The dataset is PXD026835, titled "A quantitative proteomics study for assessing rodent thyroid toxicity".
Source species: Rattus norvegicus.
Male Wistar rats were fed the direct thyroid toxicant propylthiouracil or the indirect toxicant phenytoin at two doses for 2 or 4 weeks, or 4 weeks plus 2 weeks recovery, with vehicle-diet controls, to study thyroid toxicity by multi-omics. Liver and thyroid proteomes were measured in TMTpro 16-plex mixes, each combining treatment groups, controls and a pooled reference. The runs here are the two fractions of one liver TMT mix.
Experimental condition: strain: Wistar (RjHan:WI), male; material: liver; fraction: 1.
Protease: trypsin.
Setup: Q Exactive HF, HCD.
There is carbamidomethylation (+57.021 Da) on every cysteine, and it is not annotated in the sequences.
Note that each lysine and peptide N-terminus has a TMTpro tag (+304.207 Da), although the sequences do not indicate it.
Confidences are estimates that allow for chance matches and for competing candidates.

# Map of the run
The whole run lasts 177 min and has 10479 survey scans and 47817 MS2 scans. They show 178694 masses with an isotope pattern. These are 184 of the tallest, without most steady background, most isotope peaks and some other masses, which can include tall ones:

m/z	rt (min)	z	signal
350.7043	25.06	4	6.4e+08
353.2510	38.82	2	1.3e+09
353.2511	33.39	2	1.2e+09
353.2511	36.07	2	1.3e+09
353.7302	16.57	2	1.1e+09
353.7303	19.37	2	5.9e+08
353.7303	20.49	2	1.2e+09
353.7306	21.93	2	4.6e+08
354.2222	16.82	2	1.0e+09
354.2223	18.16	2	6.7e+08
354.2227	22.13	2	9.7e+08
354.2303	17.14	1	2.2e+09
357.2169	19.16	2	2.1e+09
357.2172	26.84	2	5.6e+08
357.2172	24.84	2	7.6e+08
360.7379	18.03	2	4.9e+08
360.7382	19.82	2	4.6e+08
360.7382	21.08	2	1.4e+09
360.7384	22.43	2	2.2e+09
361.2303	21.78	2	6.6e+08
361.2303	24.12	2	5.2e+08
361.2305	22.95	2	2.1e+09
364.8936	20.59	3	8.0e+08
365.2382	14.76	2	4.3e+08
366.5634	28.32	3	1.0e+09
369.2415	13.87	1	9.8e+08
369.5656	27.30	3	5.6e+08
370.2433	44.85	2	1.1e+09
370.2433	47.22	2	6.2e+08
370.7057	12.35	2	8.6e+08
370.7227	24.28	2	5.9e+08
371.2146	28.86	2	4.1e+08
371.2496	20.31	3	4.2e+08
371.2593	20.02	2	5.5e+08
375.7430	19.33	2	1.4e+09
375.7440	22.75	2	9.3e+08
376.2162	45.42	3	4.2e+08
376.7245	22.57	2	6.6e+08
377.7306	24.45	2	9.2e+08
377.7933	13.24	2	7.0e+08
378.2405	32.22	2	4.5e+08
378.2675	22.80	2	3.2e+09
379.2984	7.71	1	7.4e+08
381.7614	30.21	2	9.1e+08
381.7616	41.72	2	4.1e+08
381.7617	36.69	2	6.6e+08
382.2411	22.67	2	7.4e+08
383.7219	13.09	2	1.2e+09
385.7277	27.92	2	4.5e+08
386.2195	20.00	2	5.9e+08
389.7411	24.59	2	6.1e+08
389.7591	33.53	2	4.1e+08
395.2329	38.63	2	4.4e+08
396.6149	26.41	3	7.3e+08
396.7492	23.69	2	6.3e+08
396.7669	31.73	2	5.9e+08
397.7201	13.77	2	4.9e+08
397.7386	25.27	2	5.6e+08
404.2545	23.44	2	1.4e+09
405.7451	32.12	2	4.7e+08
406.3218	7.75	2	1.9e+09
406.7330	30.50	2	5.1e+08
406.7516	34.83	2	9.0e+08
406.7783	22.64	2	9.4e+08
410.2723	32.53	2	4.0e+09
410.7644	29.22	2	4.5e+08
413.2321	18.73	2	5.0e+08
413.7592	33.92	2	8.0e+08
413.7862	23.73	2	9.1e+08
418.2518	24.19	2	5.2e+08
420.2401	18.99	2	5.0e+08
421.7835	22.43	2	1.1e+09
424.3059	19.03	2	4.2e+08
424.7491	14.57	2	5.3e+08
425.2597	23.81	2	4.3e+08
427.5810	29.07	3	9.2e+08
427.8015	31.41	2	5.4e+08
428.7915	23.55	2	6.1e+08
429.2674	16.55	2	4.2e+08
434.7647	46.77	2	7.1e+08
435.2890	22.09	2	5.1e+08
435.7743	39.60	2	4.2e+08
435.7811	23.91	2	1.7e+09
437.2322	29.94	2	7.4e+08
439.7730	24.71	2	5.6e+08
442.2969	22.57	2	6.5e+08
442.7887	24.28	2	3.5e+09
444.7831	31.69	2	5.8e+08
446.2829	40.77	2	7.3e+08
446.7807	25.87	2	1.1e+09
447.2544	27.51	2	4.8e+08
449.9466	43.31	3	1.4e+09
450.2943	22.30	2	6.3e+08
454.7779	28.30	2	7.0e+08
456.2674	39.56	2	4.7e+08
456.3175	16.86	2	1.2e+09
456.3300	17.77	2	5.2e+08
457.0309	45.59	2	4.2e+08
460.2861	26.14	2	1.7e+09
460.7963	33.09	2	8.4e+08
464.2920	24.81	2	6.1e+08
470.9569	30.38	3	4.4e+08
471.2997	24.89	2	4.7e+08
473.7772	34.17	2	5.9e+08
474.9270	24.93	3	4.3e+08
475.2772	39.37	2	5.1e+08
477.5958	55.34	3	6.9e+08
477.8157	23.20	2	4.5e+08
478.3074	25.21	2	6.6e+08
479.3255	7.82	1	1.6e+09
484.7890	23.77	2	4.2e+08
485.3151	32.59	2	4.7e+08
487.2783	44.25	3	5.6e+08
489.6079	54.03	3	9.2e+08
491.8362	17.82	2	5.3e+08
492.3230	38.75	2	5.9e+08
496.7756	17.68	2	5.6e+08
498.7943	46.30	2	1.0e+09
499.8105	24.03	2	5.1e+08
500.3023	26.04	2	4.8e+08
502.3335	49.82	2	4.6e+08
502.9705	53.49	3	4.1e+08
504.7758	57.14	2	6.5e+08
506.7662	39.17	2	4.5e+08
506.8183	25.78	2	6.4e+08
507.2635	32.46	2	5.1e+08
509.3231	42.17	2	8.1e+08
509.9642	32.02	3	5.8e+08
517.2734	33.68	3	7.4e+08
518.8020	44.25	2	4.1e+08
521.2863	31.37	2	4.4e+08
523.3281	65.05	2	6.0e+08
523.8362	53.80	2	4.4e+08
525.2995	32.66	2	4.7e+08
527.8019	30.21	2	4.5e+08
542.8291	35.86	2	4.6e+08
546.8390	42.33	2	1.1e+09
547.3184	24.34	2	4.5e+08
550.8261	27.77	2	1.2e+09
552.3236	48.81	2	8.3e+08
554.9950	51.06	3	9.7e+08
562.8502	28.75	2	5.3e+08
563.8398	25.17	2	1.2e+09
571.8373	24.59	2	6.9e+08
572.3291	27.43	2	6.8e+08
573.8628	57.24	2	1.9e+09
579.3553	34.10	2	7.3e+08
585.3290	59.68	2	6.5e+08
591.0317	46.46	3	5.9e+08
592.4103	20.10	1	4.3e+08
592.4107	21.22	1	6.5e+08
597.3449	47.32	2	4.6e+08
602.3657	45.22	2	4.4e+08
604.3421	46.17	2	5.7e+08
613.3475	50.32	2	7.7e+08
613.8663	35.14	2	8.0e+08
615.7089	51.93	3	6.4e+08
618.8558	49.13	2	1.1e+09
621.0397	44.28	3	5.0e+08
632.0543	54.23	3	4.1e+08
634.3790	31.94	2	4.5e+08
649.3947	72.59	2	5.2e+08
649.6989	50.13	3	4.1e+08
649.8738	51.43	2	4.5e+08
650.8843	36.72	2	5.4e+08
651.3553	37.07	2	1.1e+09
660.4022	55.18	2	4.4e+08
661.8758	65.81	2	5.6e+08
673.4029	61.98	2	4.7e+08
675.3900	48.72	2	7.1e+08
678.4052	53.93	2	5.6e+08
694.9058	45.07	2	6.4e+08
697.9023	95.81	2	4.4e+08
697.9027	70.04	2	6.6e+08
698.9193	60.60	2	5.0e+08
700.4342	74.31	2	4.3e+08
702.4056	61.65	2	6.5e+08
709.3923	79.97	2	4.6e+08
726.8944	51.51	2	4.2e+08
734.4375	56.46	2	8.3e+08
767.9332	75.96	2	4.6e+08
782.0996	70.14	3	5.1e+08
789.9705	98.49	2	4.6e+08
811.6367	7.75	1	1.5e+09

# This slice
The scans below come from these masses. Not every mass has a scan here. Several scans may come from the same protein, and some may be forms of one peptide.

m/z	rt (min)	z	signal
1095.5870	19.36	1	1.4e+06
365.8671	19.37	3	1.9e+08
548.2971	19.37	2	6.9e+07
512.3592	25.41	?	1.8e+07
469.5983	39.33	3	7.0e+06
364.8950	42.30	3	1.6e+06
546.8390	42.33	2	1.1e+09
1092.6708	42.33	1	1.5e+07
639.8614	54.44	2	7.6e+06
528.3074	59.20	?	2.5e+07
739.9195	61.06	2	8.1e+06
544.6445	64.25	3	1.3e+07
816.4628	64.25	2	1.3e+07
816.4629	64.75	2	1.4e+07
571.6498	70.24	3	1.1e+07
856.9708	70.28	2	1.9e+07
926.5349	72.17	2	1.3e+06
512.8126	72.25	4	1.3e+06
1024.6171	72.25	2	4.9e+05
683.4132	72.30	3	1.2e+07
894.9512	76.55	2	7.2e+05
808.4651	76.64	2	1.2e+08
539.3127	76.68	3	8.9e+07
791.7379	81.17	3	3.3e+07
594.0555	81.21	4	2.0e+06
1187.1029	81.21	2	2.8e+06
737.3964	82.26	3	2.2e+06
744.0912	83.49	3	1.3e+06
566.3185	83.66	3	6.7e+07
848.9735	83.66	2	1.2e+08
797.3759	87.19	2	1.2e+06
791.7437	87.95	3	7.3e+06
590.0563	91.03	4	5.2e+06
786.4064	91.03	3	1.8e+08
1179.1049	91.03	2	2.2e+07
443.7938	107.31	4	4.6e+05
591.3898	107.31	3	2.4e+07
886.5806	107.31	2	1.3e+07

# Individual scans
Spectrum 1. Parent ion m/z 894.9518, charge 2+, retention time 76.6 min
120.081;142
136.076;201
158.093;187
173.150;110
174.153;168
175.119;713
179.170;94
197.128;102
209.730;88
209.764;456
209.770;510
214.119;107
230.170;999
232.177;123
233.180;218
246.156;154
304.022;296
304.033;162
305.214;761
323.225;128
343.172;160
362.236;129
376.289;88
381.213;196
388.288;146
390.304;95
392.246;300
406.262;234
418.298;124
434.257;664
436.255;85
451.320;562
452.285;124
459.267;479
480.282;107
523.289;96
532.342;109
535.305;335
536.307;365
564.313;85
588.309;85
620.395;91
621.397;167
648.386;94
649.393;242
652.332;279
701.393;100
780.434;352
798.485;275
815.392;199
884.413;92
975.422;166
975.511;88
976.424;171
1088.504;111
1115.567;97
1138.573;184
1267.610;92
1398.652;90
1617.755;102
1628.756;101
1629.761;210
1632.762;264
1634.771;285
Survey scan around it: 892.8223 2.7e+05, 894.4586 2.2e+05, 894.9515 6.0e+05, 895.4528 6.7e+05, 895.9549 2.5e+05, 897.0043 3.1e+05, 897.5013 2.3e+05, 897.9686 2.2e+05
Assigned peaks: {"305.21": "tag ion", "175.12": "y1", "459.27": "y4", "392.25": "b1", "652.33": "b3", "136.08": "immonium Y", "815.39": "b4", "158.09": "y1-NH3", "976.42": "b5 M+1", "975.42": "b5", "343.17": "y3-NH3", "246.16": "y2", "1088.50": "b6", "701.39": "y6", "523.29": "b2", "588.31": "y5"}
Best candidate: SMEYCIIEVNAR
Certainty: very strong

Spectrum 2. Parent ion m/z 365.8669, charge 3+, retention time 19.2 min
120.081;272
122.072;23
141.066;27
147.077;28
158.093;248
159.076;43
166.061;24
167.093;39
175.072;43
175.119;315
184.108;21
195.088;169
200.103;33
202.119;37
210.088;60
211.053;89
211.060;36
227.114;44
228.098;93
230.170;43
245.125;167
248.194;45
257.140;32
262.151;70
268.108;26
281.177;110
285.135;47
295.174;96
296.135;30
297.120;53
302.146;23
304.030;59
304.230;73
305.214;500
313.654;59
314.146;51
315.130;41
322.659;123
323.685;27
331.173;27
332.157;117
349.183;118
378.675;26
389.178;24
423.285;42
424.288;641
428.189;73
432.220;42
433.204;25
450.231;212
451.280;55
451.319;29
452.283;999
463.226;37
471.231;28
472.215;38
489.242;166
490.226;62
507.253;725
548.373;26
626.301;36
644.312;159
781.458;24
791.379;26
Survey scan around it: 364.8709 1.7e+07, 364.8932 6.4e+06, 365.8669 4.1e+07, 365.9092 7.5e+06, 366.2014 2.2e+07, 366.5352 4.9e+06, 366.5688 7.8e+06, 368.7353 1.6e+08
Assigned peaks: {"452.28": "b1", "507.25": "y5", "424.29": "a1", "305.21": "tag ion", "175.12": "y1", "120.08": "immonium F", "158.09": "y1-NH3", "450.23": "y4", "195.09": "internal-HG", "245.13": "y2-NH3", "489.24": "y5-H2O", "644.31": "y6", "322.66": "y6++", "349.18": "y3", "332.16": "y3-NH3", "295.17": "b2++", "262.15": "y2", "490.23": "y5-NH3", "313.65": "y6-H2O++", "314.15": "y6-NH3++", "175.07": "internal-SS", "159.08": "internal-GT", "432.22": "y4-H2O", "167.09": "internal-HG-CO", "626.30": "y6-H2O", "296.14": "internal-HGT", "147.08": "internal-SS-CO", "323.69": "b3++", "331.17": "y3-H2O", "141.07": "internal-GT-H2O", "433.20": "y4-NH3"}
Best candidate: FHGTSSR
Certainty: very strong

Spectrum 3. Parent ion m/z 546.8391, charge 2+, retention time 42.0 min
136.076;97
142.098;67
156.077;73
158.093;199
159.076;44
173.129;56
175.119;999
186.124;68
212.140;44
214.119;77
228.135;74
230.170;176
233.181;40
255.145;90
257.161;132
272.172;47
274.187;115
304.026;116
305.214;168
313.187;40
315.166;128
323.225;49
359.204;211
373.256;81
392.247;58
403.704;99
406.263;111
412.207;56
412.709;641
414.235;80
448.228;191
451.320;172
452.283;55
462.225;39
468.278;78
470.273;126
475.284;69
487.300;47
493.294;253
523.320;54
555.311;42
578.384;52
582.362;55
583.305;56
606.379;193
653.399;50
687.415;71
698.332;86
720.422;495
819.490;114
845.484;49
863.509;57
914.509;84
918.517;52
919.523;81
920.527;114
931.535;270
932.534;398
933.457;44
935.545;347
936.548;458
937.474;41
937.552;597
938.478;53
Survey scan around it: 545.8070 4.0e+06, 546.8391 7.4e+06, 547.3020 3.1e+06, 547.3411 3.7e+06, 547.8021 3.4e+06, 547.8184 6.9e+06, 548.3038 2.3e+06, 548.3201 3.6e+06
Assigned peaks: {"175.12": "y1", "720.42": "b4", "493.29": "b2", "158.09": "y1-NH3", "606.38": "b3", "305.21": "tag ion", "257.16": "y2-NH3", "315.17": "internal-SIN", "470.27": "y4-NH3", "274.19": "y2", "819.49": "b5", "406.26": "b1", "373.26": "y3", "414.24": "internal-SINV", "687.42": "y6", "475.28": "b2-H2O", "578.38": "a3", "487.30": "y4", "313.19": "internal-NVV"}
Best candidate: TSINVVR
Certainty: very strong

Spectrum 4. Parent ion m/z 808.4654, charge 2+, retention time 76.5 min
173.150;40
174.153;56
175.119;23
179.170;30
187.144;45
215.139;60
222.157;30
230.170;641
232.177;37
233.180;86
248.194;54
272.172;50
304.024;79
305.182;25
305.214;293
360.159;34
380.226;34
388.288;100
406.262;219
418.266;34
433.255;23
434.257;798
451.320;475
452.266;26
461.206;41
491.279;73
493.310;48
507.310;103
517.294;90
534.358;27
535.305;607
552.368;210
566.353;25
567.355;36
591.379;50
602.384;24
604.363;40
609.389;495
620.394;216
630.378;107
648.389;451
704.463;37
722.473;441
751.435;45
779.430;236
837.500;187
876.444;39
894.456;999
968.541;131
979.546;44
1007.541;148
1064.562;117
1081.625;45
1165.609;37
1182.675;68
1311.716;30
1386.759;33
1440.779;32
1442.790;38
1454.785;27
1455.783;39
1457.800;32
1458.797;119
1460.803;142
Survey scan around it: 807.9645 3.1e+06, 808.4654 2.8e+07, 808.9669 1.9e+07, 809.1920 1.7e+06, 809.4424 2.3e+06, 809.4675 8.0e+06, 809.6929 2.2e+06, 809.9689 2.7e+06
Assigned peaks: {"894.46": "b5", "434.26": "b1", "535.31": "b2", "609.39": "y3", "451.32": "y1", "648.39": "b3", "722.47": "y4", "305.21": "tag ion", "779.43": "b4", "406.26": "a1", "620.39": "a3", "552.37": "y2", "837.50": "y5", "1007.54": "b6", "968.54": "y6", "1064.56": "b7", "630.38": "b3-H2O", "507.31": "a2", "517.29": "b2-H2O", "1182.68": "y8", "215.14": "internal-TL", "591.38": "y3-H2O", "187.14": "internal-TL-CO", "751.44": "a4", "1081.63": "y7", "979.55": "a6", "461.21": "internal-TLMD", "876.44": "b5-H2O", "1165.61": "b8", "704.46": "y4-H2O", "360.16": "internal-LMD", "534.36": "y2-H2O"}
Best candidate: ETLMDLGTK
Certainty: very strong

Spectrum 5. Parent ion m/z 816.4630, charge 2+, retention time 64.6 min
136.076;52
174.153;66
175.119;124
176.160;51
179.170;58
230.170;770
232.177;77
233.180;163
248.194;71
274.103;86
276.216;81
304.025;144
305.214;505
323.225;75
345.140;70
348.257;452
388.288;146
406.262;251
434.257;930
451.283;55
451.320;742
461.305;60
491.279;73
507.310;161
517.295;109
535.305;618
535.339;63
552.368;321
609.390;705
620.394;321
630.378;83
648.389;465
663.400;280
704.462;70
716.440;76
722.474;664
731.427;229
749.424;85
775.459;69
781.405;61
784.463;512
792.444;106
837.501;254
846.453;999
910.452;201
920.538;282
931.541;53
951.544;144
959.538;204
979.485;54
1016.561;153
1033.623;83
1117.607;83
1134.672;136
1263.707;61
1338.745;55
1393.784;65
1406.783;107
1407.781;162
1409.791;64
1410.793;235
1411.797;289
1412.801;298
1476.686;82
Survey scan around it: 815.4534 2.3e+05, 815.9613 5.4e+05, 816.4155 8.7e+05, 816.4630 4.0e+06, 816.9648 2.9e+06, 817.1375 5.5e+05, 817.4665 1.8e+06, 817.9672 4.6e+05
Relative to scan 4, this peptide measures about 16.00 Da heavier. Shared peaks include that scan's b1, b2, b3, y1, y2, y3, y4 and y5. Moved by the same mass: scan 4's b5 to 910.45.
Assigned peaks: {"846.45": "b5-CH4SO", "434.26": "b1", "451.32": "y1", "609.39": "y3", "722.47": "y4", "535.31": "b2", "784.46": "parent-CH4SO++", "305.21": "tag ion", "648.39": "b3", "552.37": "y2", "620.39": "a3", "920.54": "y6-CH4SO", "837.50": "y5", "406.26": "a1", "731.43": "b4-CH4SO", "959.54": "b6-CH4SO", "910.45": "b5", "507.31": "a2", "1016.56": "b7-CH4SO", "1134.67": "y8-CH4SO", "517.30": "b2-H2O", "1033.62": "y7-CH4SO", "1117.61": "b8-CH4SO", "630.38": "b3-H2O", "704.46": "y4-H2O", "535.34": "y2-NH3"}
Best candidate: ETLM(+15.99)DLGTK
Certainty: very strong

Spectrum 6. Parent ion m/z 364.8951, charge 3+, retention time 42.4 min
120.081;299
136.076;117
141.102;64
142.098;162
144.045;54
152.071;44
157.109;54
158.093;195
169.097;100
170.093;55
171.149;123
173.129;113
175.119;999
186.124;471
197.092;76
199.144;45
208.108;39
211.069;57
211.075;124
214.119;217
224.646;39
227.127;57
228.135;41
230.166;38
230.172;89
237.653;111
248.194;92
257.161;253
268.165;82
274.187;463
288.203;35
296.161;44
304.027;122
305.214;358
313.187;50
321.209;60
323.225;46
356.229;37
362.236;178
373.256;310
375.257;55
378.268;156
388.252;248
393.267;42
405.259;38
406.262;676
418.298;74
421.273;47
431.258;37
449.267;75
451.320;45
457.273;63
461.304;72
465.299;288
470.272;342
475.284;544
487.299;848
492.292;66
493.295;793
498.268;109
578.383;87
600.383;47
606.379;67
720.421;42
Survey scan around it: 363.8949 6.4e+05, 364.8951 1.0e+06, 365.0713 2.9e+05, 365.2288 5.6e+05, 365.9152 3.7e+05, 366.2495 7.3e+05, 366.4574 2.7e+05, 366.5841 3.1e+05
Same neutral mass as scan 3, in a different charge state and at about the same time. Recurring here: that scan's b1, b2, b3, b4, y1, y2, y3 and y4.
Assigned peaks: {"175.12": "y1", "487.30": "y4", "493.30": "b2", "406.26": "b1", "475.28": "b2-H2O", "186.12": "internal-NV-CO", "274.19": "y2", "305.21": "tag ion", "470.27": "y4-NH3", "373.26": "y3", "465.30": "a2", "257.16": "y2-NH3", "214.12": "internal-NV", "158.09": "y1-NH3", "378.27": "a1", "171.15": "internal-VV-CO", "578.38": "a3", "606.38": "b3", "157.11": "y1-H2O", "313.19": "internal-NVV", "600.38": "y5", "199.14": "internal-VV", "720.42": "b4", "228.14": "internal-IN", "356.23": "y3-NH3"}
Best candidate: TSINVVR
Certainty: very strong

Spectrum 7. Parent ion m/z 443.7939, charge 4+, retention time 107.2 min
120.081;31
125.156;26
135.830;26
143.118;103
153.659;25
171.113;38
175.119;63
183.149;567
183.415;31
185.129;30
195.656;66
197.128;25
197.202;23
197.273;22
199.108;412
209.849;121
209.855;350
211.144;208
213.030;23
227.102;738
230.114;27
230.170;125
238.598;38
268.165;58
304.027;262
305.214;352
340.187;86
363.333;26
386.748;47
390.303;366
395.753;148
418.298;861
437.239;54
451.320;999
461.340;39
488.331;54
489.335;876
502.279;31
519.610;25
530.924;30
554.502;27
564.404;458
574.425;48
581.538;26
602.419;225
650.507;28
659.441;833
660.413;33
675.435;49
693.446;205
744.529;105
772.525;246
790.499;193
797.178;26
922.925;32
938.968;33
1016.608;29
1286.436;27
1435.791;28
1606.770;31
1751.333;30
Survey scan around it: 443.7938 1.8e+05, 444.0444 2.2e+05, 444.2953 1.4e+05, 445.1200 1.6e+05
Assigned peaks: {"451.32": "y1", "489.34": "b2", "418.30": "b1", "659.44": "b4", "227.10": "internal-PE", "183.15": "internal-IP-CO", "564.40": "y2", "199.11": "internal-PE-CO", "390.30": "a1", "305.21": "tag ion", "772.53": "b5", "602.42": "b3", "211.14": "internal-IP", "693.45": "y3", "790.50": "y4", "395.75": "y4++", "744.53": "a5", "143.12": "internal-LG-CO", "340.19": "internal-LPE", "268.17": "internal-GIP", "437.24": "internal-PLPE", "675.44": "y3-H2O", "574.43": "a3", "386.75": "y4-H2O++", "461.34": "a2", "171.11": "internal-LG", "185.13": "internal-AL"}
Best candidate: IALGIPLPEIK
Certainty: very strong

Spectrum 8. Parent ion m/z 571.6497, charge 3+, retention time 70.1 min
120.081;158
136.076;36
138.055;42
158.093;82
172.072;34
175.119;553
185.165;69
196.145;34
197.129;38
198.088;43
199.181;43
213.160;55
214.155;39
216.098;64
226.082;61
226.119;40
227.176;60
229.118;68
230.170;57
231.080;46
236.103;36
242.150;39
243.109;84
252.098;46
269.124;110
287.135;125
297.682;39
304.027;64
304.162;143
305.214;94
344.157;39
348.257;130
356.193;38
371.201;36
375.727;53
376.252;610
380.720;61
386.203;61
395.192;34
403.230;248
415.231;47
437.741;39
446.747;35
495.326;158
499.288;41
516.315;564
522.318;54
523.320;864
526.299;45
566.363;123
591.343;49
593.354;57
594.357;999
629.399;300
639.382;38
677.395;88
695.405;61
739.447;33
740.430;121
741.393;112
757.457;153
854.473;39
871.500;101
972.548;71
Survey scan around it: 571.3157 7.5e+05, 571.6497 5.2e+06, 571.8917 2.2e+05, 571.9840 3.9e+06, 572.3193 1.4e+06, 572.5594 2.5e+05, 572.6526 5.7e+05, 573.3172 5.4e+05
Assigned peaks: {"594.36": "b3", "523.32": "b2", "376.25": "b1", "516.32": "y4", "175.12": "y1", "629.40": "y5", "403.23": "y3", "495.33": "a2", "120.08": "immonium F", "757.46": "y6", "304.16": "y2", "348.26": "a1", "287.14": "y2-NH3", "566.36": "a3", "740.43": "y6-NH3", "741.39": "b4", "871.50": "y7", "305.21": "tag ion", "677.40": "b4-CH4SO", "243.11": "internal-NQ", "158.09": "y1-NH3", "972.55": "y8", "185.17": "internal-LV-CO", "229.12": "internal-VE", "216.10": "internal-TN", "386.20": "y3-NH3", "227.18": "internal-IL", "213.16": "internal-LV", "198.09": "internal-TN-H2O", "199.18": "internal-IL-CO", "499.29": "y4-NH3", "854.47": "y7-NH3", "214.16": "internal-QI-CO", "344.16": "internal-TNQ", "242.15": "internal-QI", "356.19": "internal-NQI", "739.45": "y6-H2O"}
Best candidate: AFAM(+15.99)TNQILVER
Certainty: very strong

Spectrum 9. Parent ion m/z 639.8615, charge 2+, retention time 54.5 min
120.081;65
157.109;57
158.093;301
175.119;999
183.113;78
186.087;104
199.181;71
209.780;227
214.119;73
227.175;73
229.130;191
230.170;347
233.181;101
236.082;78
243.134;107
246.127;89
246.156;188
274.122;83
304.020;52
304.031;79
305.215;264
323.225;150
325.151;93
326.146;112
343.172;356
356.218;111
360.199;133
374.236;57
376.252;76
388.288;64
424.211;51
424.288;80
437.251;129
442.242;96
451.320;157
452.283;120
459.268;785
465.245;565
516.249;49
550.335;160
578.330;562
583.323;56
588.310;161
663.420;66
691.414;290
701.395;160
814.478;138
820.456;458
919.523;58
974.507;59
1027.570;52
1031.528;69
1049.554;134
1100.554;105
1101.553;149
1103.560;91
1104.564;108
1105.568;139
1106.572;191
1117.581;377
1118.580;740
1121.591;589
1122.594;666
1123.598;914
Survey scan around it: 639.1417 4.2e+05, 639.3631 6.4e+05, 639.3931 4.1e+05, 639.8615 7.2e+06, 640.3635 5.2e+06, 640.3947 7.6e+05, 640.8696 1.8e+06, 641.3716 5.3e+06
Against scan 1, this peptide measures about 510.18 Da lighter. The peaks in common include that scan's y1, y2, y4, y5 and y6. Shifted by that mass: that scan's b5 to 465.25 (b1 here), b6 to 578.33 (b2 here).
Assigned peaks: {"175.12": "y1", "459.27": "y4", "465.25": "b1", "578.33": "b2", "820.46": "b4", "343.17": "y3-NH3", "158.09": "y1-NH3", "691.41": "b3", "305.22": "tag ion", "229.13": "y2-NH3", "246.16": "y2", "588.31": "y5", "550.34": "a2", "701.40": "y6", "814.48": "y7", "360.20": "y3", "437.25": "a1", "356.22": "internal-IIE", "243.13": "internal-IE", "186.09": "internal-NA", "442.24": "y4-NH3", "227.18": "internal-II", "214.12": "internal-VN", "199.18": "internal-II-CO", "663.42": "a3", "919.52": "b5", "157.11": "y1-H2O"}
Best candidate: CIIEVNAR
Certainty: very strong

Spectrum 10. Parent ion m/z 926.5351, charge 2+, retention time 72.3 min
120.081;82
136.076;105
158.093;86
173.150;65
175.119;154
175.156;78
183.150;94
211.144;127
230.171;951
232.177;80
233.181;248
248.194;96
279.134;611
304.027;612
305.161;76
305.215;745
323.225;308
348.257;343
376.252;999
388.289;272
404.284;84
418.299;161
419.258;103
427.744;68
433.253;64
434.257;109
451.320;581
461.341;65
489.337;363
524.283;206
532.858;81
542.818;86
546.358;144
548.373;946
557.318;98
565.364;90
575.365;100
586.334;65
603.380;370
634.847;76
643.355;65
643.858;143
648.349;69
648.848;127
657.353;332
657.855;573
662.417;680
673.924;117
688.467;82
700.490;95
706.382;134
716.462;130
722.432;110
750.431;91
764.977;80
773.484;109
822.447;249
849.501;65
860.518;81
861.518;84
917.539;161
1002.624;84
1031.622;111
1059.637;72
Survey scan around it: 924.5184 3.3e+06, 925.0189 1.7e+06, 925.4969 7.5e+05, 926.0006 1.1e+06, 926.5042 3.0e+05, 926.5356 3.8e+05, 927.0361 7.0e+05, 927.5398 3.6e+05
Assigned peaks: {"376.25": "b1", "305.22": "tag ion", "662.42": "y3", "451.32": "y1", "603.38": "b4", "489.34": "b2", "348.26": "a1", "822.45": "y4", "917.54": "b8", "546.36": "b3", "716.46": "b5", "773.48": "b6", "565.36": "y2", "861.52": "b7 M+1", "688.47": "a5", "860.52": "b7", "461.34": "a2"}
Best candidate: ALGGLGSGICPNK
Certainty: very strong

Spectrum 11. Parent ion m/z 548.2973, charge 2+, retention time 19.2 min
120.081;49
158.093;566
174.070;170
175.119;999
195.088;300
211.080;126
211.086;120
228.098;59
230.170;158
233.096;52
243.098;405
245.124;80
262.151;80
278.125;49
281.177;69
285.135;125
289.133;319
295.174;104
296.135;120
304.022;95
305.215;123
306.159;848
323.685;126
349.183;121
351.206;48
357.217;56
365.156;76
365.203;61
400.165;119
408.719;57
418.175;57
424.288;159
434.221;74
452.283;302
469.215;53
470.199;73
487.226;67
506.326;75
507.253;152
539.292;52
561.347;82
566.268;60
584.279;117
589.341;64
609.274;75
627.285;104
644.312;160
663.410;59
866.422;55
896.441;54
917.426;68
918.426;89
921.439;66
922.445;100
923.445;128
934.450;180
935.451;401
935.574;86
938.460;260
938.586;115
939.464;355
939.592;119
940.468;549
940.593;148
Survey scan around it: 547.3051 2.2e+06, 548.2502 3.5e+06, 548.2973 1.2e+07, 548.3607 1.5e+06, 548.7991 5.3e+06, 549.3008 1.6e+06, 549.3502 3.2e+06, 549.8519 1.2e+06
Same neutral mass as scan 2, in a different charge state and at about the same time. Shared peaks include that scan's b1, y1, y2, y3, y5 and y6.
Assigned peaks: {"175.12": "y1", "158.09": "y1-NH3", "452.28": "b1", "644.31": "y6", "424.29": "a1", "507.25": "y5", "305.22": "tag ion", "349.18": "y3", "296.14": "internal-HGT", "627.29": "y6-NH3", "561.35": "a2", "245.12": "y2-NH3", "262.15": "y2", "589.34": "b2", "365.20": "b4-H2O++", "408.72": "b5-H2O++", "539.29": "parent-H2O++", "278.13": "internal-HGT-H2O", "120.08": "immonium F"}
Best candidate: FHGTSSR
Certainty: very strong

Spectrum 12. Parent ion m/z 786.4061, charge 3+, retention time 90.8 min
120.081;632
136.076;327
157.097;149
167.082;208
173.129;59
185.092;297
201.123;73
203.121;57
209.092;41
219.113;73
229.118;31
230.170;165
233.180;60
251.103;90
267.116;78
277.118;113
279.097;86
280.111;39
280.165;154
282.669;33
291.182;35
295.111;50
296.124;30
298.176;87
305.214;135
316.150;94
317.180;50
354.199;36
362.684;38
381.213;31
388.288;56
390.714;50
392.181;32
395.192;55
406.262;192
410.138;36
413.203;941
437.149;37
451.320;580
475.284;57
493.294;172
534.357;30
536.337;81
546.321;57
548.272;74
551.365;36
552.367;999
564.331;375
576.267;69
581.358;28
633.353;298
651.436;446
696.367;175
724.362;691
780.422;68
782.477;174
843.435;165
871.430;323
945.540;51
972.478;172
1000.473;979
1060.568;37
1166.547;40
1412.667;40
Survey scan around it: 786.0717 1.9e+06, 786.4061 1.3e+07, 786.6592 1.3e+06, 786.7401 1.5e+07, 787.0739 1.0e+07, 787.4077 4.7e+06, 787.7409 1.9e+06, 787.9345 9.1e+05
Assigned peaks: {"552.37": "y2", "1000.47": "b6", "413.20": "internal-PSLD", "724.36": "b4", "120.08": "immonium F", "451.32": "y1", "651.44": "y3", "564.33": "b3", "136.08": "immonium Y", "871.43": "b5", "185.09": "internal-PS", "167.08": "internal-PS-H2O", "406.26": "b1", "696.37": "a4", "782.48": "y4", "493.29": "b2", "972.48": "a6", "843.44": "a5", "280.17": "internal-PSL-H2O", "157.10": "internal-PS-CO", "305.21": "tag ion", "277.12": "internal-FE", "316.15": "internal-SLD", "251.10": "internal-DY-CO", "298.18": "internal-PSL", "279.10": "internal-DY", "536.34": "a3", "267.12": "internal-YM-CO", "201.12": "internal-SL", "576.27": "internal-PSLDY", "173.13": "internal-SL-CO", "475.28": "b2-H2O", "546.32": "b3-H2O", "945.54": "y5", "295.11": "internal-YM", "1166.55": "b8-H2O", "1412.67": "b10", "437.15": "internal-CFE", "1060.57": "y6", "410.14": "internal-DYM", "392.18": "internal-LDY", "229.12": "internal-LD", "534.36": "y2-H2O"}
Best candidate: TSACFEPSLDYMVTK
Certainty: very strong

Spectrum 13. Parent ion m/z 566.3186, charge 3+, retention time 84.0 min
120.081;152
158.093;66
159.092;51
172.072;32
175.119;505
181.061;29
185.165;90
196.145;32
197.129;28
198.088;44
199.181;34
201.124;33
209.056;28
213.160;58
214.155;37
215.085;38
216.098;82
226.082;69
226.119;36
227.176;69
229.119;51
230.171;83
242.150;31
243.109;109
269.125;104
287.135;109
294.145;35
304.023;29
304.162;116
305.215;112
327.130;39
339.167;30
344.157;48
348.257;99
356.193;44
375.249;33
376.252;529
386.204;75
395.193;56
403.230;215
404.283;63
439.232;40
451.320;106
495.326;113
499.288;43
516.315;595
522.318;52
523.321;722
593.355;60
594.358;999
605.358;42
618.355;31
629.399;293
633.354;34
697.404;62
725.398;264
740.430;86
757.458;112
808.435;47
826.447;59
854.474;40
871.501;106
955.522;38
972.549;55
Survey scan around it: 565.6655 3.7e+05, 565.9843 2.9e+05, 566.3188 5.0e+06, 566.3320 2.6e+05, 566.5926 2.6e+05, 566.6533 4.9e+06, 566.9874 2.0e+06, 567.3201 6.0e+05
Compared with scan 8, this peptide measures about 15.99 Da lighter. The peaks in common include that scan's y1, y2, y3, y4, y5, y6, y7 and y8. Shifted by that mass: scan 8's b4 to 725.40.
Assigned peaks: {"594.36": "b3", "523.32": "b2", "516.32": "y4", "376.25": "b1", "175.12": "y1", "629.40": "y5", "725.40": "b4", "403.23": "y3", "120.08": "immonium F", "304.16": "y2", "495.33": "a2", "757.46": "y6", "305.22": "tag ion", "287.14": "y2-NH3", "243.11": "internal-NQ", "871.50": "y7", "348.26": "a1", "185.17": "internal-LV-CO", "740.43": "y6-NH3", "216.10": "internal-TN", "386.20": "y3-NH3", "227.18": "internal-IL", "158.09": "y1-NH3", "697.40": "a4", "826.45": "b5", "213.16": "internal-LV", "972.55": "y8", "229.12": "internal-VE", "344.16": "internal-TNQ", "808.44": "b5-H2O", "198.09": "internal-TN-H2O", "356.19": "internal-NQI", "499.29": "y4-NH3", "854.47": "y7-NH3", "955.52": "y8-NH3", "214.16": "internal-QI-CO", "199.18": "internal-IL-CO", "201.12": "internal-VE-CO", "242.15": "internal-QI"}
Best candidate: AFAMTNQILVER
Certainty: very strong

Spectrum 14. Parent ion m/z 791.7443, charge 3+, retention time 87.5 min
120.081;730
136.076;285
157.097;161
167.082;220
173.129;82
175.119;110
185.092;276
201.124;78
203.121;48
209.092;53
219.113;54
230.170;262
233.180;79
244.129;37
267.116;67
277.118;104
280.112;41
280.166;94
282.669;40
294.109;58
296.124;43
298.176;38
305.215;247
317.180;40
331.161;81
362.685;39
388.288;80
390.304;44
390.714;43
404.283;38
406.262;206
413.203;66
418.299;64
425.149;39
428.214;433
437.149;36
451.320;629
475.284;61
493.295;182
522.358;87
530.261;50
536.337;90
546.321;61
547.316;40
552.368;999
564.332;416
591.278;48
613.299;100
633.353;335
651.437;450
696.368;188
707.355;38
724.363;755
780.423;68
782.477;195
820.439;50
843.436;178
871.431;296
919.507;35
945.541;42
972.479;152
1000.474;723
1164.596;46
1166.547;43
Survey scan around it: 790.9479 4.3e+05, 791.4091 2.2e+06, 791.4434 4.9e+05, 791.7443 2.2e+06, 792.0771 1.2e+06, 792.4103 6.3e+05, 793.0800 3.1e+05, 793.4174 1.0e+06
Relative to scan 12, this peptide measures about 16.01 Da heavier. Recurring here: that scan's b2, b3, b4, b5, b6, y1, y2 and y3.
Assigned peaks: {"552.37": "y2", "724.36": "b4", "120.08": "immonium F", "1000.47": "b6", "451.32": "y1", "651.44": "y3", "564.33": "b3", "871.43": "b5", "136.08": "immonium Y", "185.09": "internal-PS", "305.22": "tag ion", "167.08": "internal-PS-H2O", "406.26": "b1", "696.37": "a4", "493.30": "b2", "843.44": "a5", "157.10": "internal-PS-CO", "972.48": "a6", "277.12": "internal-FE", "280.17": "internal-PSL-H2O", "536.34": "a3", "173.13": "internal-SL-CO", "201.12": "internal-SL", "413.20": "internal-PSLD", "475.28": "b2-H2O", "546.32": "b3-H2O", "1166.55": "b8-H2O", "298.18": "internal-PSL", "437.15": "internal-CFE"}
Best candidate: TSACFEPSLDYM(+15.99)VTK
Certainty: moderate
Could also be: TSACFEP(+15.99)SLDYMVTK (very weak)
The doubt is over which residue is modified.

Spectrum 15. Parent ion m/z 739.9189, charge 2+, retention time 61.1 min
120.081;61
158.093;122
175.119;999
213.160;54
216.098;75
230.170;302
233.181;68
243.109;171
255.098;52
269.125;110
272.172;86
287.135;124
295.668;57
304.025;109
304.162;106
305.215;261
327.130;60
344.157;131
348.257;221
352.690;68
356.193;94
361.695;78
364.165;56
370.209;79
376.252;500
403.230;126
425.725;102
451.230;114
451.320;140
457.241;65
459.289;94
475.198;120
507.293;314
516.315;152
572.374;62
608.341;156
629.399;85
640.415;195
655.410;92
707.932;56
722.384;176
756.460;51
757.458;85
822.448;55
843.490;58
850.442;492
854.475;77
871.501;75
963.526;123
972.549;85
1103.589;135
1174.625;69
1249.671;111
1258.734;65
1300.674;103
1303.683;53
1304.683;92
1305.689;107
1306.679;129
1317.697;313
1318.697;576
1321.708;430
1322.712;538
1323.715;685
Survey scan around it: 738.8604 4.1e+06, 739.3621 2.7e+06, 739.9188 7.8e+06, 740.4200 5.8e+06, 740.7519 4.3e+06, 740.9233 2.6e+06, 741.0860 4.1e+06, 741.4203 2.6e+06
Relative to scan 13, the neutral mass is about 218.11 Da lighter. The peaks in common include that scan's y1, y2, y3, y4, y5, y6, y7 and y8. Shifted by that mass: that scan's b4 to 507.29 (b2 here), b5 to 608.34 (b3 here).
Assigned peaks: {"175.12": "y1", "376.25": "b1", "850.44": "b5", "507.29": "b2", "305.22": "tag ion", "348.26": "a1", "722.38": "b4", "608.34": "b3", "516.32": "y4", "1103.59": "y9", "344.16": "internal-TNQ", "403.23": "y3", "287.14": "y2-NH3", "963.53": "b6", "158.09": "y1-NH3", "475.20": "internal-MTNQ", "304.16": "y2", "356.19": "internal-NQI", "757.46": "y6", "972.55": "y8", "629.40": "y5", "854.48": "y7-NH3", "871.50": "y7", "457.24": "internal-TNQI", "822.45": "a5"}
Best candidate: AMTNQILVER
Certainty: very strong

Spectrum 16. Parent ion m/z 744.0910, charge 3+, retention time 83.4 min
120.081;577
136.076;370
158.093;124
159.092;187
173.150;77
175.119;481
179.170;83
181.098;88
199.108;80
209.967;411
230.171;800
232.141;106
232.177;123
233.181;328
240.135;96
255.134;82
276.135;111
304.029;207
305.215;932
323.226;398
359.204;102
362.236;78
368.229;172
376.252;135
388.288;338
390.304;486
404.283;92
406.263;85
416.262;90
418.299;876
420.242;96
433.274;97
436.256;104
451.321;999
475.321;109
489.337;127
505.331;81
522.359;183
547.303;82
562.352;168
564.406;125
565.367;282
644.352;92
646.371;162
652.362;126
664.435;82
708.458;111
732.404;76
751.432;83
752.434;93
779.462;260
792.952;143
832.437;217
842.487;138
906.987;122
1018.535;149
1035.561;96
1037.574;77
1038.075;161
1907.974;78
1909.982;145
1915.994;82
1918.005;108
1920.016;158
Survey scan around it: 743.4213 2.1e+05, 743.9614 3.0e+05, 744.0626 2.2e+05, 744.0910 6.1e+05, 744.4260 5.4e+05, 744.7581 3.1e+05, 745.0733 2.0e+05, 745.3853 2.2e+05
Assigned peaks: {"305.22": "tag ion", "418.30": "b1", "390.30": "a1", "175.12": "y1", "832.44": "y8", "562.35": "b3", "646.37": "y6", "1018.54": "y10", "792.95": "b10++", "842.49": "b11++", "158.09": "y1-NH3", "906.99": "y15++", "475.32": "b2", "232.14": "y2", "416.26": "y4", "547.30": "y5"}
Best candidate: IGSSMKSVGEVMAIGR
Certainty: very strong

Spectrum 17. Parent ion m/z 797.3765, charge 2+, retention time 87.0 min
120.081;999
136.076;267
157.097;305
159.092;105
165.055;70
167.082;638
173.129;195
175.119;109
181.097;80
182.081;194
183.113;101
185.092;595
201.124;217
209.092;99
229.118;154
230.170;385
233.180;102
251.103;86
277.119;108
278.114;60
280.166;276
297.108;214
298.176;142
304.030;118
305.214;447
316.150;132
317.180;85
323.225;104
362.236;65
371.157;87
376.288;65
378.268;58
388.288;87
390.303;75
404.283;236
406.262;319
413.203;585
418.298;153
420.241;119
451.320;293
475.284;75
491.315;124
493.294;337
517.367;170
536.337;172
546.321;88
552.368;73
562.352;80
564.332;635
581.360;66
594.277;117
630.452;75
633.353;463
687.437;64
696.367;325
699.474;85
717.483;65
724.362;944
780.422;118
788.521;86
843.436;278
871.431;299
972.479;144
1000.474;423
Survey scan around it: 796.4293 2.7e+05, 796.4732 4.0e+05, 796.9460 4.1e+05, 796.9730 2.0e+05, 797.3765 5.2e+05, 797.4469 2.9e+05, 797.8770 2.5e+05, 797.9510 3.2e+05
Against scan 12, the neutral mass is about 763.46 Da lighter. The peaks in common include scan 12's b1, b2, b3, b4, b5 and b6. Moved by the same mass: scan 12's y5 to 182.08 (y1 here), y6 to 297.11 (y2 here).
Assigned peaks: {"120.08": "immonium F", "724.36": "b4", "564.33": "b3", "413.20": "internal-PSLD", "305.21": "tag ion", "1000.47": "b6", "493.29": "b2", "696.37": "a4", "406.26": "b1", "871.43": "b5", "843.44": "a5", "280.17": "internal-PSL-H2O", "136.08": "immonium Y", "297.11": "y2", "182.08": "y1", "536.34": "a3", "972.48": "a6", "298.18": "internal-PSL", "316.15": "internal-SLD", "594.28": "y5", "546.32": "b3-H2O", "475.28": "b2-H2O", "378.27": "a1"}
Best candidate: TSACFEPSLDY
Certainty: very strong

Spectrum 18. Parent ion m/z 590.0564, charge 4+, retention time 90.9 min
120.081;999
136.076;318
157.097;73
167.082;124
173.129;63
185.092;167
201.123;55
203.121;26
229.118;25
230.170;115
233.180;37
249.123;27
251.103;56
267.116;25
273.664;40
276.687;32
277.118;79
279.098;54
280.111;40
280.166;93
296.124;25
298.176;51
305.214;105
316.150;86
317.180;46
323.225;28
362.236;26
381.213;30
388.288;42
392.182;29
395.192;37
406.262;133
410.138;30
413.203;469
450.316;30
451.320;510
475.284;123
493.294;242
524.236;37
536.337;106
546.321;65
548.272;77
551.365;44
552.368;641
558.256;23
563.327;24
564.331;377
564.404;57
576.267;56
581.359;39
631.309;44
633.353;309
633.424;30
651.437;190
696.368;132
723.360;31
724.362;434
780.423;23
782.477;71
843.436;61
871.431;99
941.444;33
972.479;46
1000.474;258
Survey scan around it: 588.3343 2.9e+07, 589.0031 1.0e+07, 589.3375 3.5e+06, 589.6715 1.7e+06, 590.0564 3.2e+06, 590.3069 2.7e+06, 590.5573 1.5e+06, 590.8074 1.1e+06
Same neutral mass as scan 12, at another charge and at about the same time. The peaks in common include that scan's b3, b4, b5, b6, y1, y2, y3 and y4.
Assigned peaks: {"120.08": "immonium F", "552.37": "y2", "451.32": "y1", "413.20": "internal-PSLD", "724.36": "b4", "564.33": "b3", "136.08": "immonium Y", "1000.47": "b6", "493.29": "b2", "651.44": "y3", "185.09": "internal-PS", "406.26": "b1", "696.37": "a4", "167.08": "internal-PS-H2O", "475.28": "b2-H2O", "536.34": "a3", "305.21": "tag ion", "871.43": "b5", "280.17": "internal-PSL-H2O", "316.15": "internal-SLD", "277.12": "internal-FE", "157.10": "internal-PS-CO", "782.48": "y4", "546.32": "b3-H2O", "173.13": "internal-SL-CO", "843.44": "a5", "576.27": "internal-PSLDY", "251.10": "internal-DY-CO", "201.12": "internal-SL", "279.10": "internal-DY", "298.18": "internal-PSL", "972.48": "a6", "276.69": "y2++", "410.14": "internal-DYM", "633.42": "y3-H2O", "392.18": "internal-LDY", "249.12": "internal-FE-CO", "229.12": "internal-LD"}
Best candidate: TSACFEPSLDYMVTK
Certainty: very strong

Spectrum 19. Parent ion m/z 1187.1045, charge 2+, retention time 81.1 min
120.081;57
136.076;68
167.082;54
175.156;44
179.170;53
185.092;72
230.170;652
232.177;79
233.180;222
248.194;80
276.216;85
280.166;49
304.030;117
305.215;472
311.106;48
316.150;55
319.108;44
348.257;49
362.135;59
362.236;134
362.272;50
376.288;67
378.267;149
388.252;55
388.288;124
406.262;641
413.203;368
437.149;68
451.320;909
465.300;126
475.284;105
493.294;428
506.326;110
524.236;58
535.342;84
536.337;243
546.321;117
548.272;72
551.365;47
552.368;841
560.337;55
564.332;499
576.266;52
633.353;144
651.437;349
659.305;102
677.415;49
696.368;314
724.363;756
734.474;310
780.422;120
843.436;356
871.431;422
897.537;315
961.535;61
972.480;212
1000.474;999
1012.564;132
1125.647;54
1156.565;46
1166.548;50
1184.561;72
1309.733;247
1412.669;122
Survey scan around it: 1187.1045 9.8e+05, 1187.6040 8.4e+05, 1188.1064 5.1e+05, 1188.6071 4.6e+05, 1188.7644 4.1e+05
Compared with scan 18, the neutral mass is about 16.00 Da heavier. Shared peaks include scan 18's b2, b3, b4, b5, b6, y1, y2 and y3.
Assigned peaks: {"1000.47": "b6", "451.32": "y1", "552.37": "y2", "724.36": "b4", "406.26": "b1", "564.33": "b3", "305.22": "tag ion", "493.29": "b2", "871.43": "b5", "413.20": "internal-PSLD", "843.44": "a5", "651.44": "y3", "897.54": "y5-CH4SO", "696.37": "a4", "734.47": "y4-CH4SO", "1309.73": "y9-CH4SO", "536.34": "a3", "972.48": "a6", "378.27": "a1", "1012.56": "y6-CH4SO", "465.30": "a2", "1412.67": "b10", "546.32": "b3-H2O", "475.28": "b2-H2O", "535.34": "y2-NH3", "1184.56": "b8", "185.09": "internal-PS", "437.15": "internal-CFE", "136.08": "immonium Y", "961.54": "y5", "120.08": "immonium F", "316.15": "internal-SLD", "167.08": "internal-PS-H2O", "1125.65": "y7-CH4SO", "576.27": "internal-PSLDY", "1166.55": "b8-H2O", "311.11": "internal-YM(+15.99)", "1156.57": "a8", "319.11": "internal-SAC"}
Best candidate: TSACFEPSLDYM(+15.99)VTK
Certainty: very strong

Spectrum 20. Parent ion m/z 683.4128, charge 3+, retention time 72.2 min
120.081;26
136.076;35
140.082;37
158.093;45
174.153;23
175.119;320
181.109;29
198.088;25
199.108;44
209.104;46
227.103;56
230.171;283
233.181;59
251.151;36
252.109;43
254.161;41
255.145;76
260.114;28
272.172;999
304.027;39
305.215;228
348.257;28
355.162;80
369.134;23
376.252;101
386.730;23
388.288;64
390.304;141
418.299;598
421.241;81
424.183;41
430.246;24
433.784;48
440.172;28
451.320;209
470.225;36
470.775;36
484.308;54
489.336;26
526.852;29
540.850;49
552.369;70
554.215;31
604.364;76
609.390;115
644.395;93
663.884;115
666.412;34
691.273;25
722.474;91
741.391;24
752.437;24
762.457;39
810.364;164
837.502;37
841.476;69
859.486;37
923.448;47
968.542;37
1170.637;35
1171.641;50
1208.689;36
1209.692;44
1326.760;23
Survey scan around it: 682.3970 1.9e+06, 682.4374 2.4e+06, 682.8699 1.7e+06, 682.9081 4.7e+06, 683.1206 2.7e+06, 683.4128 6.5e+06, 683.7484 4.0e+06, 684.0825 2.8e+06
Relative to scan 4, this peptide measures about 432.30 Da heavier. The peaks in common include scan 4's y1, y2, y3, y4, y5 and y6. Shifted by that mass: that scan's b5 to 1326.76 (b6 here).
Assigned peaks: {"305.22": "tag ion", "451.32": "y1", "609.39": "y3", "663.88": "b6++", "722.47": "y4", "552.37": "y2", "484.31": "b3++", "540.85": "b4++", "433.78": "b2++", "968.54": "y6", "837.50": "y5", "1326.76": "b6"}
Best candidate: KETLMDLGTK
Certainty: very strong

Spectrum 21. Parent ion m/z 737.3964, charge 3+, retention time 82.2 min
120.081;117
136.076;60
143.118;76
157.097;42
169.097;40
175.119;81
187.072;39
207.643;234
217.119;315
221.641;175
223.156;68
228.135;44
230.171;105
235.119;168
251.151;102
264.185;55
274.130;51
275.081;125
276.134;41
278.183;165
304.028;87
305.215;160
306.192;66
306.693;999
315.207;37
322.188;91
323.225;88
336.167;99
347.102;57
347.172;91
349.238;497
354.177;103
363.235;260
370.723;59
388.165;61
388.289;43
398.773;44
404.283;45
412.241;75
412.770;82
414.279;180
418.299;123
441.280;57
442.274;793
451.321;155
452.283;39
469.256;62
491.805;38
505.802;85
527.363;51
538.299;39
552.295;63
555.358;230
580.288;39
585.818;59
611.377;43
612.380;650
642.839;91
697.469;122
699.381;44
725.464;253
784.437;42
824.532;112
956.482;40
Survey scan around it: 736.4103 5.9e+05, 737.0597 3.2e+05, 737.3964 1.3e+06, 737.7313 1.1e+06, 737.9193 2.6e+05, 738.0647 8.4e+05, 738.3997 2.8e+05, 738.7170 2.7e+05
Assigned peaks: {"306.69": "b3++", "442.27": "b1", "612.38": "b3", "217.12": "y2", "363.24": "b4++", "725.46": "b4", "555.36": "b2", "414.28": "a1", "221.64": "b1++", "235.12": "internal-HP", "278.18": "b2++", "305.22": "tag ion", "275.08": "internal-CN", "697.47": "a4", "120.08": "immonium F", "824.53": "b5", "354.18": "y3", "251.15": "internal-LH", "336.17": "y3-H2O", "347.17": "internal-QFA", "642.84": "b9++", "322.19": "internal-ALH", "505.80": "b7++", "412.77": "b5++", "223.16": "internal-LH-CO", "469.26": "internal-FALH", "388.17": "internal-CNI", "585.82": "b8++", "441.28": "b6++", "347.10": "internal-GEC", "527.36": "a2", "228.14": "internal-NI", "699.38": "b10++", "157.10": "internal-VG", "276.13": "internal-QF", "187.07": "internal-GE", "538.30": "y5"}
Best candidate: HLGIVGECNIQFALHPT
Certainty: very strong

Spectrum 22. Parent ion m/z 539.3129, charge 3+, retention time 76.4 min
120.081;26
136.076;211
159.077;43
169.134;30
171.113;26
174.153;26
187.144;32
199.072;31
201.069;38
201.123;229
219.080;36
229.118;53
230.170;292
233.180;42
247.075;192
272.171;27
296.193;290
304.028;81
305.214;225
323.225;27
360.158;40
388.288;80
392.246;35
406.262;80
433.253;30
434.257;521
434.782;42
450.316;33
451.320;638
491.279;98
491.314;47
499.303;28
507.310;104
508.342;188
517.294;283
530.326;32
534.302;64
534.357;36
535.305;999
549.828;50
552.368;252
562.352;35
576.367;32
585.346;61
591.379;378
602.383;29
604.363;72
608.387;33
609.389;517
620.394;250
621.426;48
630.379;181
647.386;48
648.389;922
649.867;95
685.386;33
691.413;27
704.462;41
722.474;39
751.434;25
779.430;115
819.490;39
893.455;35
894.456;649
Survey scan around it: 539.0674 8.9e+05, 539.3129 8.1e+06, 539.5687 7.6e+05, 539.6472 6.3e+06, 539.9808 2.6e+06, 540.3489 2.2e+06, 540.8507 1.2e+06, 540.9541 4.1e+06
Same neutral mass as scan 4, in a different charge state and at about the same time. Recurring here: that scan's b2, b3, b4, b5, y1, y2, y3 and y4.
Assigned peaks: {"535.31": "b2", "648.39": "b3", "894.46": "b5", "451.32": "y1", "434.26": "b1", "609.39": "y3", "591.38": "y3-H2O", "296.19": "y3-H2O++", "517.29": "b2-H2O", "552.37": "y2", "620.39": "a3", "201.12": "internal-DL-CO", "305.21": "tag ion", "247.08": "internal-MD", "630.38": "b3-H2O", "779.43": "b4", "507.31": "a2", "406.26": "a1", "229.12": "internal-DL", "159.08": "internal-GT", "704.46": "y4-H2O", "360.16": "internal-LMD", "722.47": "y4", "819.49": "y5-H2O", "534.36": "y2-H2O", "219.08": "internal-MD-CO", "171.11": "internal-LG", "751.43": "a4"}
Best candidate: ETLMDLGTK
Certainty: very strong

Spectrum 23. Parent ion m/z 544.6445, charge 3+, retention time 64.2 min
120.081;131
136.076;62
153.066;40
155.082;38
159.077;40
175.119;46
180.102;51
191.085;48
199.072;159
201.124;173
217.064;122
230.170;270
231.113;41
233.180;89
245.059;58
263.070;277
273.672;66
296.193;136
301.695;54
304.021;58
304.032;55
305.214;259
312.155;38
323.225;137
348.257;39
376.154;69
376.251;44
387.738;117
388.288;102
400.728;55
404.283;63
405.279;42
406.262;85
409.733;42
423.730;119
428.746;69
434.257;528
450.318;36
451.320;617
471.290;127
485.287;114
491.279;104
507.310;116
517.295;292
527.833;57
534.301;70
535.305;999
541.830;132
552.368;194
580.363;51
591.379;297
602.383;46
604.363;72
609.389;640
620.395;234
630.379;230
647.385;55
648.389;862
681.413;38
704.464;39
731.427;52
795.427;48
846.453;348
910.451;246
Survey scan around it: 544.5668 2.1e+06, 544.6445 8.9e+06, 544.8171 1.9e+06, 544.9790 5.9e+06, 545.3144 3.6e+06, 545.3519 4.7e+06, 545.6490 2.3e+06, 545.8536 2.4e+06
Same neutral mass as scan 5, at another charge and at about the same time. The peaks in common include that scan's b1, b2, b3, b5, y1, y2 and y3.
Assigned peaks: {"535.31": "b2", "648.39": "b3", "609.39": "y3", "451.32": "y1", "434.26": "b1", "846.45": "b5-CH4SO", "591.38": "y3-H2O", "517.30": "b2-H2O", "263.07": "internal-M(+15.99)D", "305.21": "tag ion", "910.45": "b5", "620.40": "a3", "630.38": "b3-H2O", "552.37": "y2", "296.19": "y3-H2O++", "507.31": "a2", "406.26": "a1", "376.15": "internal-LM(+15.99)D", "731.43": "b4-CH4SO", "795.43": "b4", "159.08": "internal-GT", "704.46": "y4-H2O"}
Best candidate: ETLM(+15.99)DLGTK
Certainty: very strong

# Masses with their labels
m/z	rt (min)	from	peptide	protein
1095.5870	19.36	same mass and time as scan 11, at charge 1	FHGTSSR	Cps1
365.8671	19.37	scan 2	FHGTSSR	Cps1
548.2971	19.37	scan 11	FHGTSSR	Cps1
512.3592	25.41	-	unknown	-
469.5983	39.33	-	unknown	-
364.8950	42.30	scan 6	TSINVVR	Cps1 (or a close relative)
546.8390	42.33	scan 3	TSINVVR	Cps1 (or a close relative)
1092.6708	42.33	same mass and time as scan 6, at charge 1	TSINVVR	Cps1 (or a close relative)
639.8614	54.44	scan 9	CIIEVNAR	Cps1
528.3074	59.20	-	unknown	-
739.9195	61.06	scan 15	AMTNQILVER	Cps1
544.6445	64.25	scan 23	ETLM(+15.99)DLGTK	Cps1
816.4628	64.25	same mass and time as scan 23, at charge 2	ETLM(+15.99)DLGTK	Cps1
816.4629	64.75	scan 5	ETLM(+15.99)DLGTK	Cps1
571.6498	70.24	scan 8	AFAM(+15.99)TNQILVER	Cps1
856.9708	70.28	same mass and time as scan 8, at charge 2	AFAM(+15.99)TNQILVER	Cps1
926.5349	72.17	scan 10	ALGGLGSGICPNK	Cps1
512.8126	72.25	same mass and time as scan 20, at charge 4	KETLMDLGTK	Cps1
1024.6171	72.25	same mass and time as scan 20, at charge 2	KETLMDLGTK	Cps1
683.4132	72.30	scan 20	KETLMDLGTK	Cps1
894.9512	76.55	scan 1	SMEYCIIEVNAR	Cps1
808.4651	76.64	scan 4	ETLMDLGTK	Cps1
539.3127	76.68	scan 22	ETLMDLGTK	Cps1
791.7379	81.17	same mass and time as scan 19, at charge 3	TSACFEPSLDYM(+15.99)VTK	Cps1
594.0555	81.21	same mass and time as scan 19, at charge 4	TSACFEPSLDYM(+15.99)VTK	Cps1
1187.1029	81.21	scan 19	TSACFEPSLDYM(+15.99)VTK	Cps1
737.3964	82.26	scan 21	HLGIVGECNIQFALHPT	Cps1
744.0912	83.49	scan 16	IGSSMKSVGEVMAIGR	Cps1
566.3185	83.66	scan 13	AFAMTNQILVER	Cps1
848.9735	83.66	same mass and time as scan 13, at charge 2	AFAMTNQILVER	Cps1
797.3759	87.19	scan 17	TSACFEPSLDY	Cps1
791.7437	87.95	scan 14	TSACFEPSLDYM(+15.99)VTK (site uncertain)	Cps1
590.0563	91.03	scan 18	TSACFEPSLDYMVTK	Cps1
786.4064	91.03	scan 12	TSACFEPSLDYMVTK	Cps1
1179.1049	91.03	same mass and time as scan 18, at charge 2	TSACFEPSLDYMVTK	Cps1
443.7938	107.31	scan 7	IALGIPLPEIK	Cps1
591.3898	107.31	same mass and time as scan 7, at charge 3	IALGIPLPEIK	Cps1
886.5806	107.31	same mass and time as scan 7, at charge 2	IALGIPLPEIK	Cps1

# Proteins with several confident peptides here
- Scans 1, 2, 3, 4, 5, 6, 7, 8, 9, 10, 11, 12, 13, 14, 15, 16, 17, 18, 19, 20, 21, 22 and 23: 14 peptides of Carbamoyl-phosphate synthase [ammonia], mitochondrial (Cps1, P07756). These scans cover residues 591-624, 683-718, 741-751, 758-772 and 781-803 of its 1500 residues. 1 of the peptides could also come from a close relative.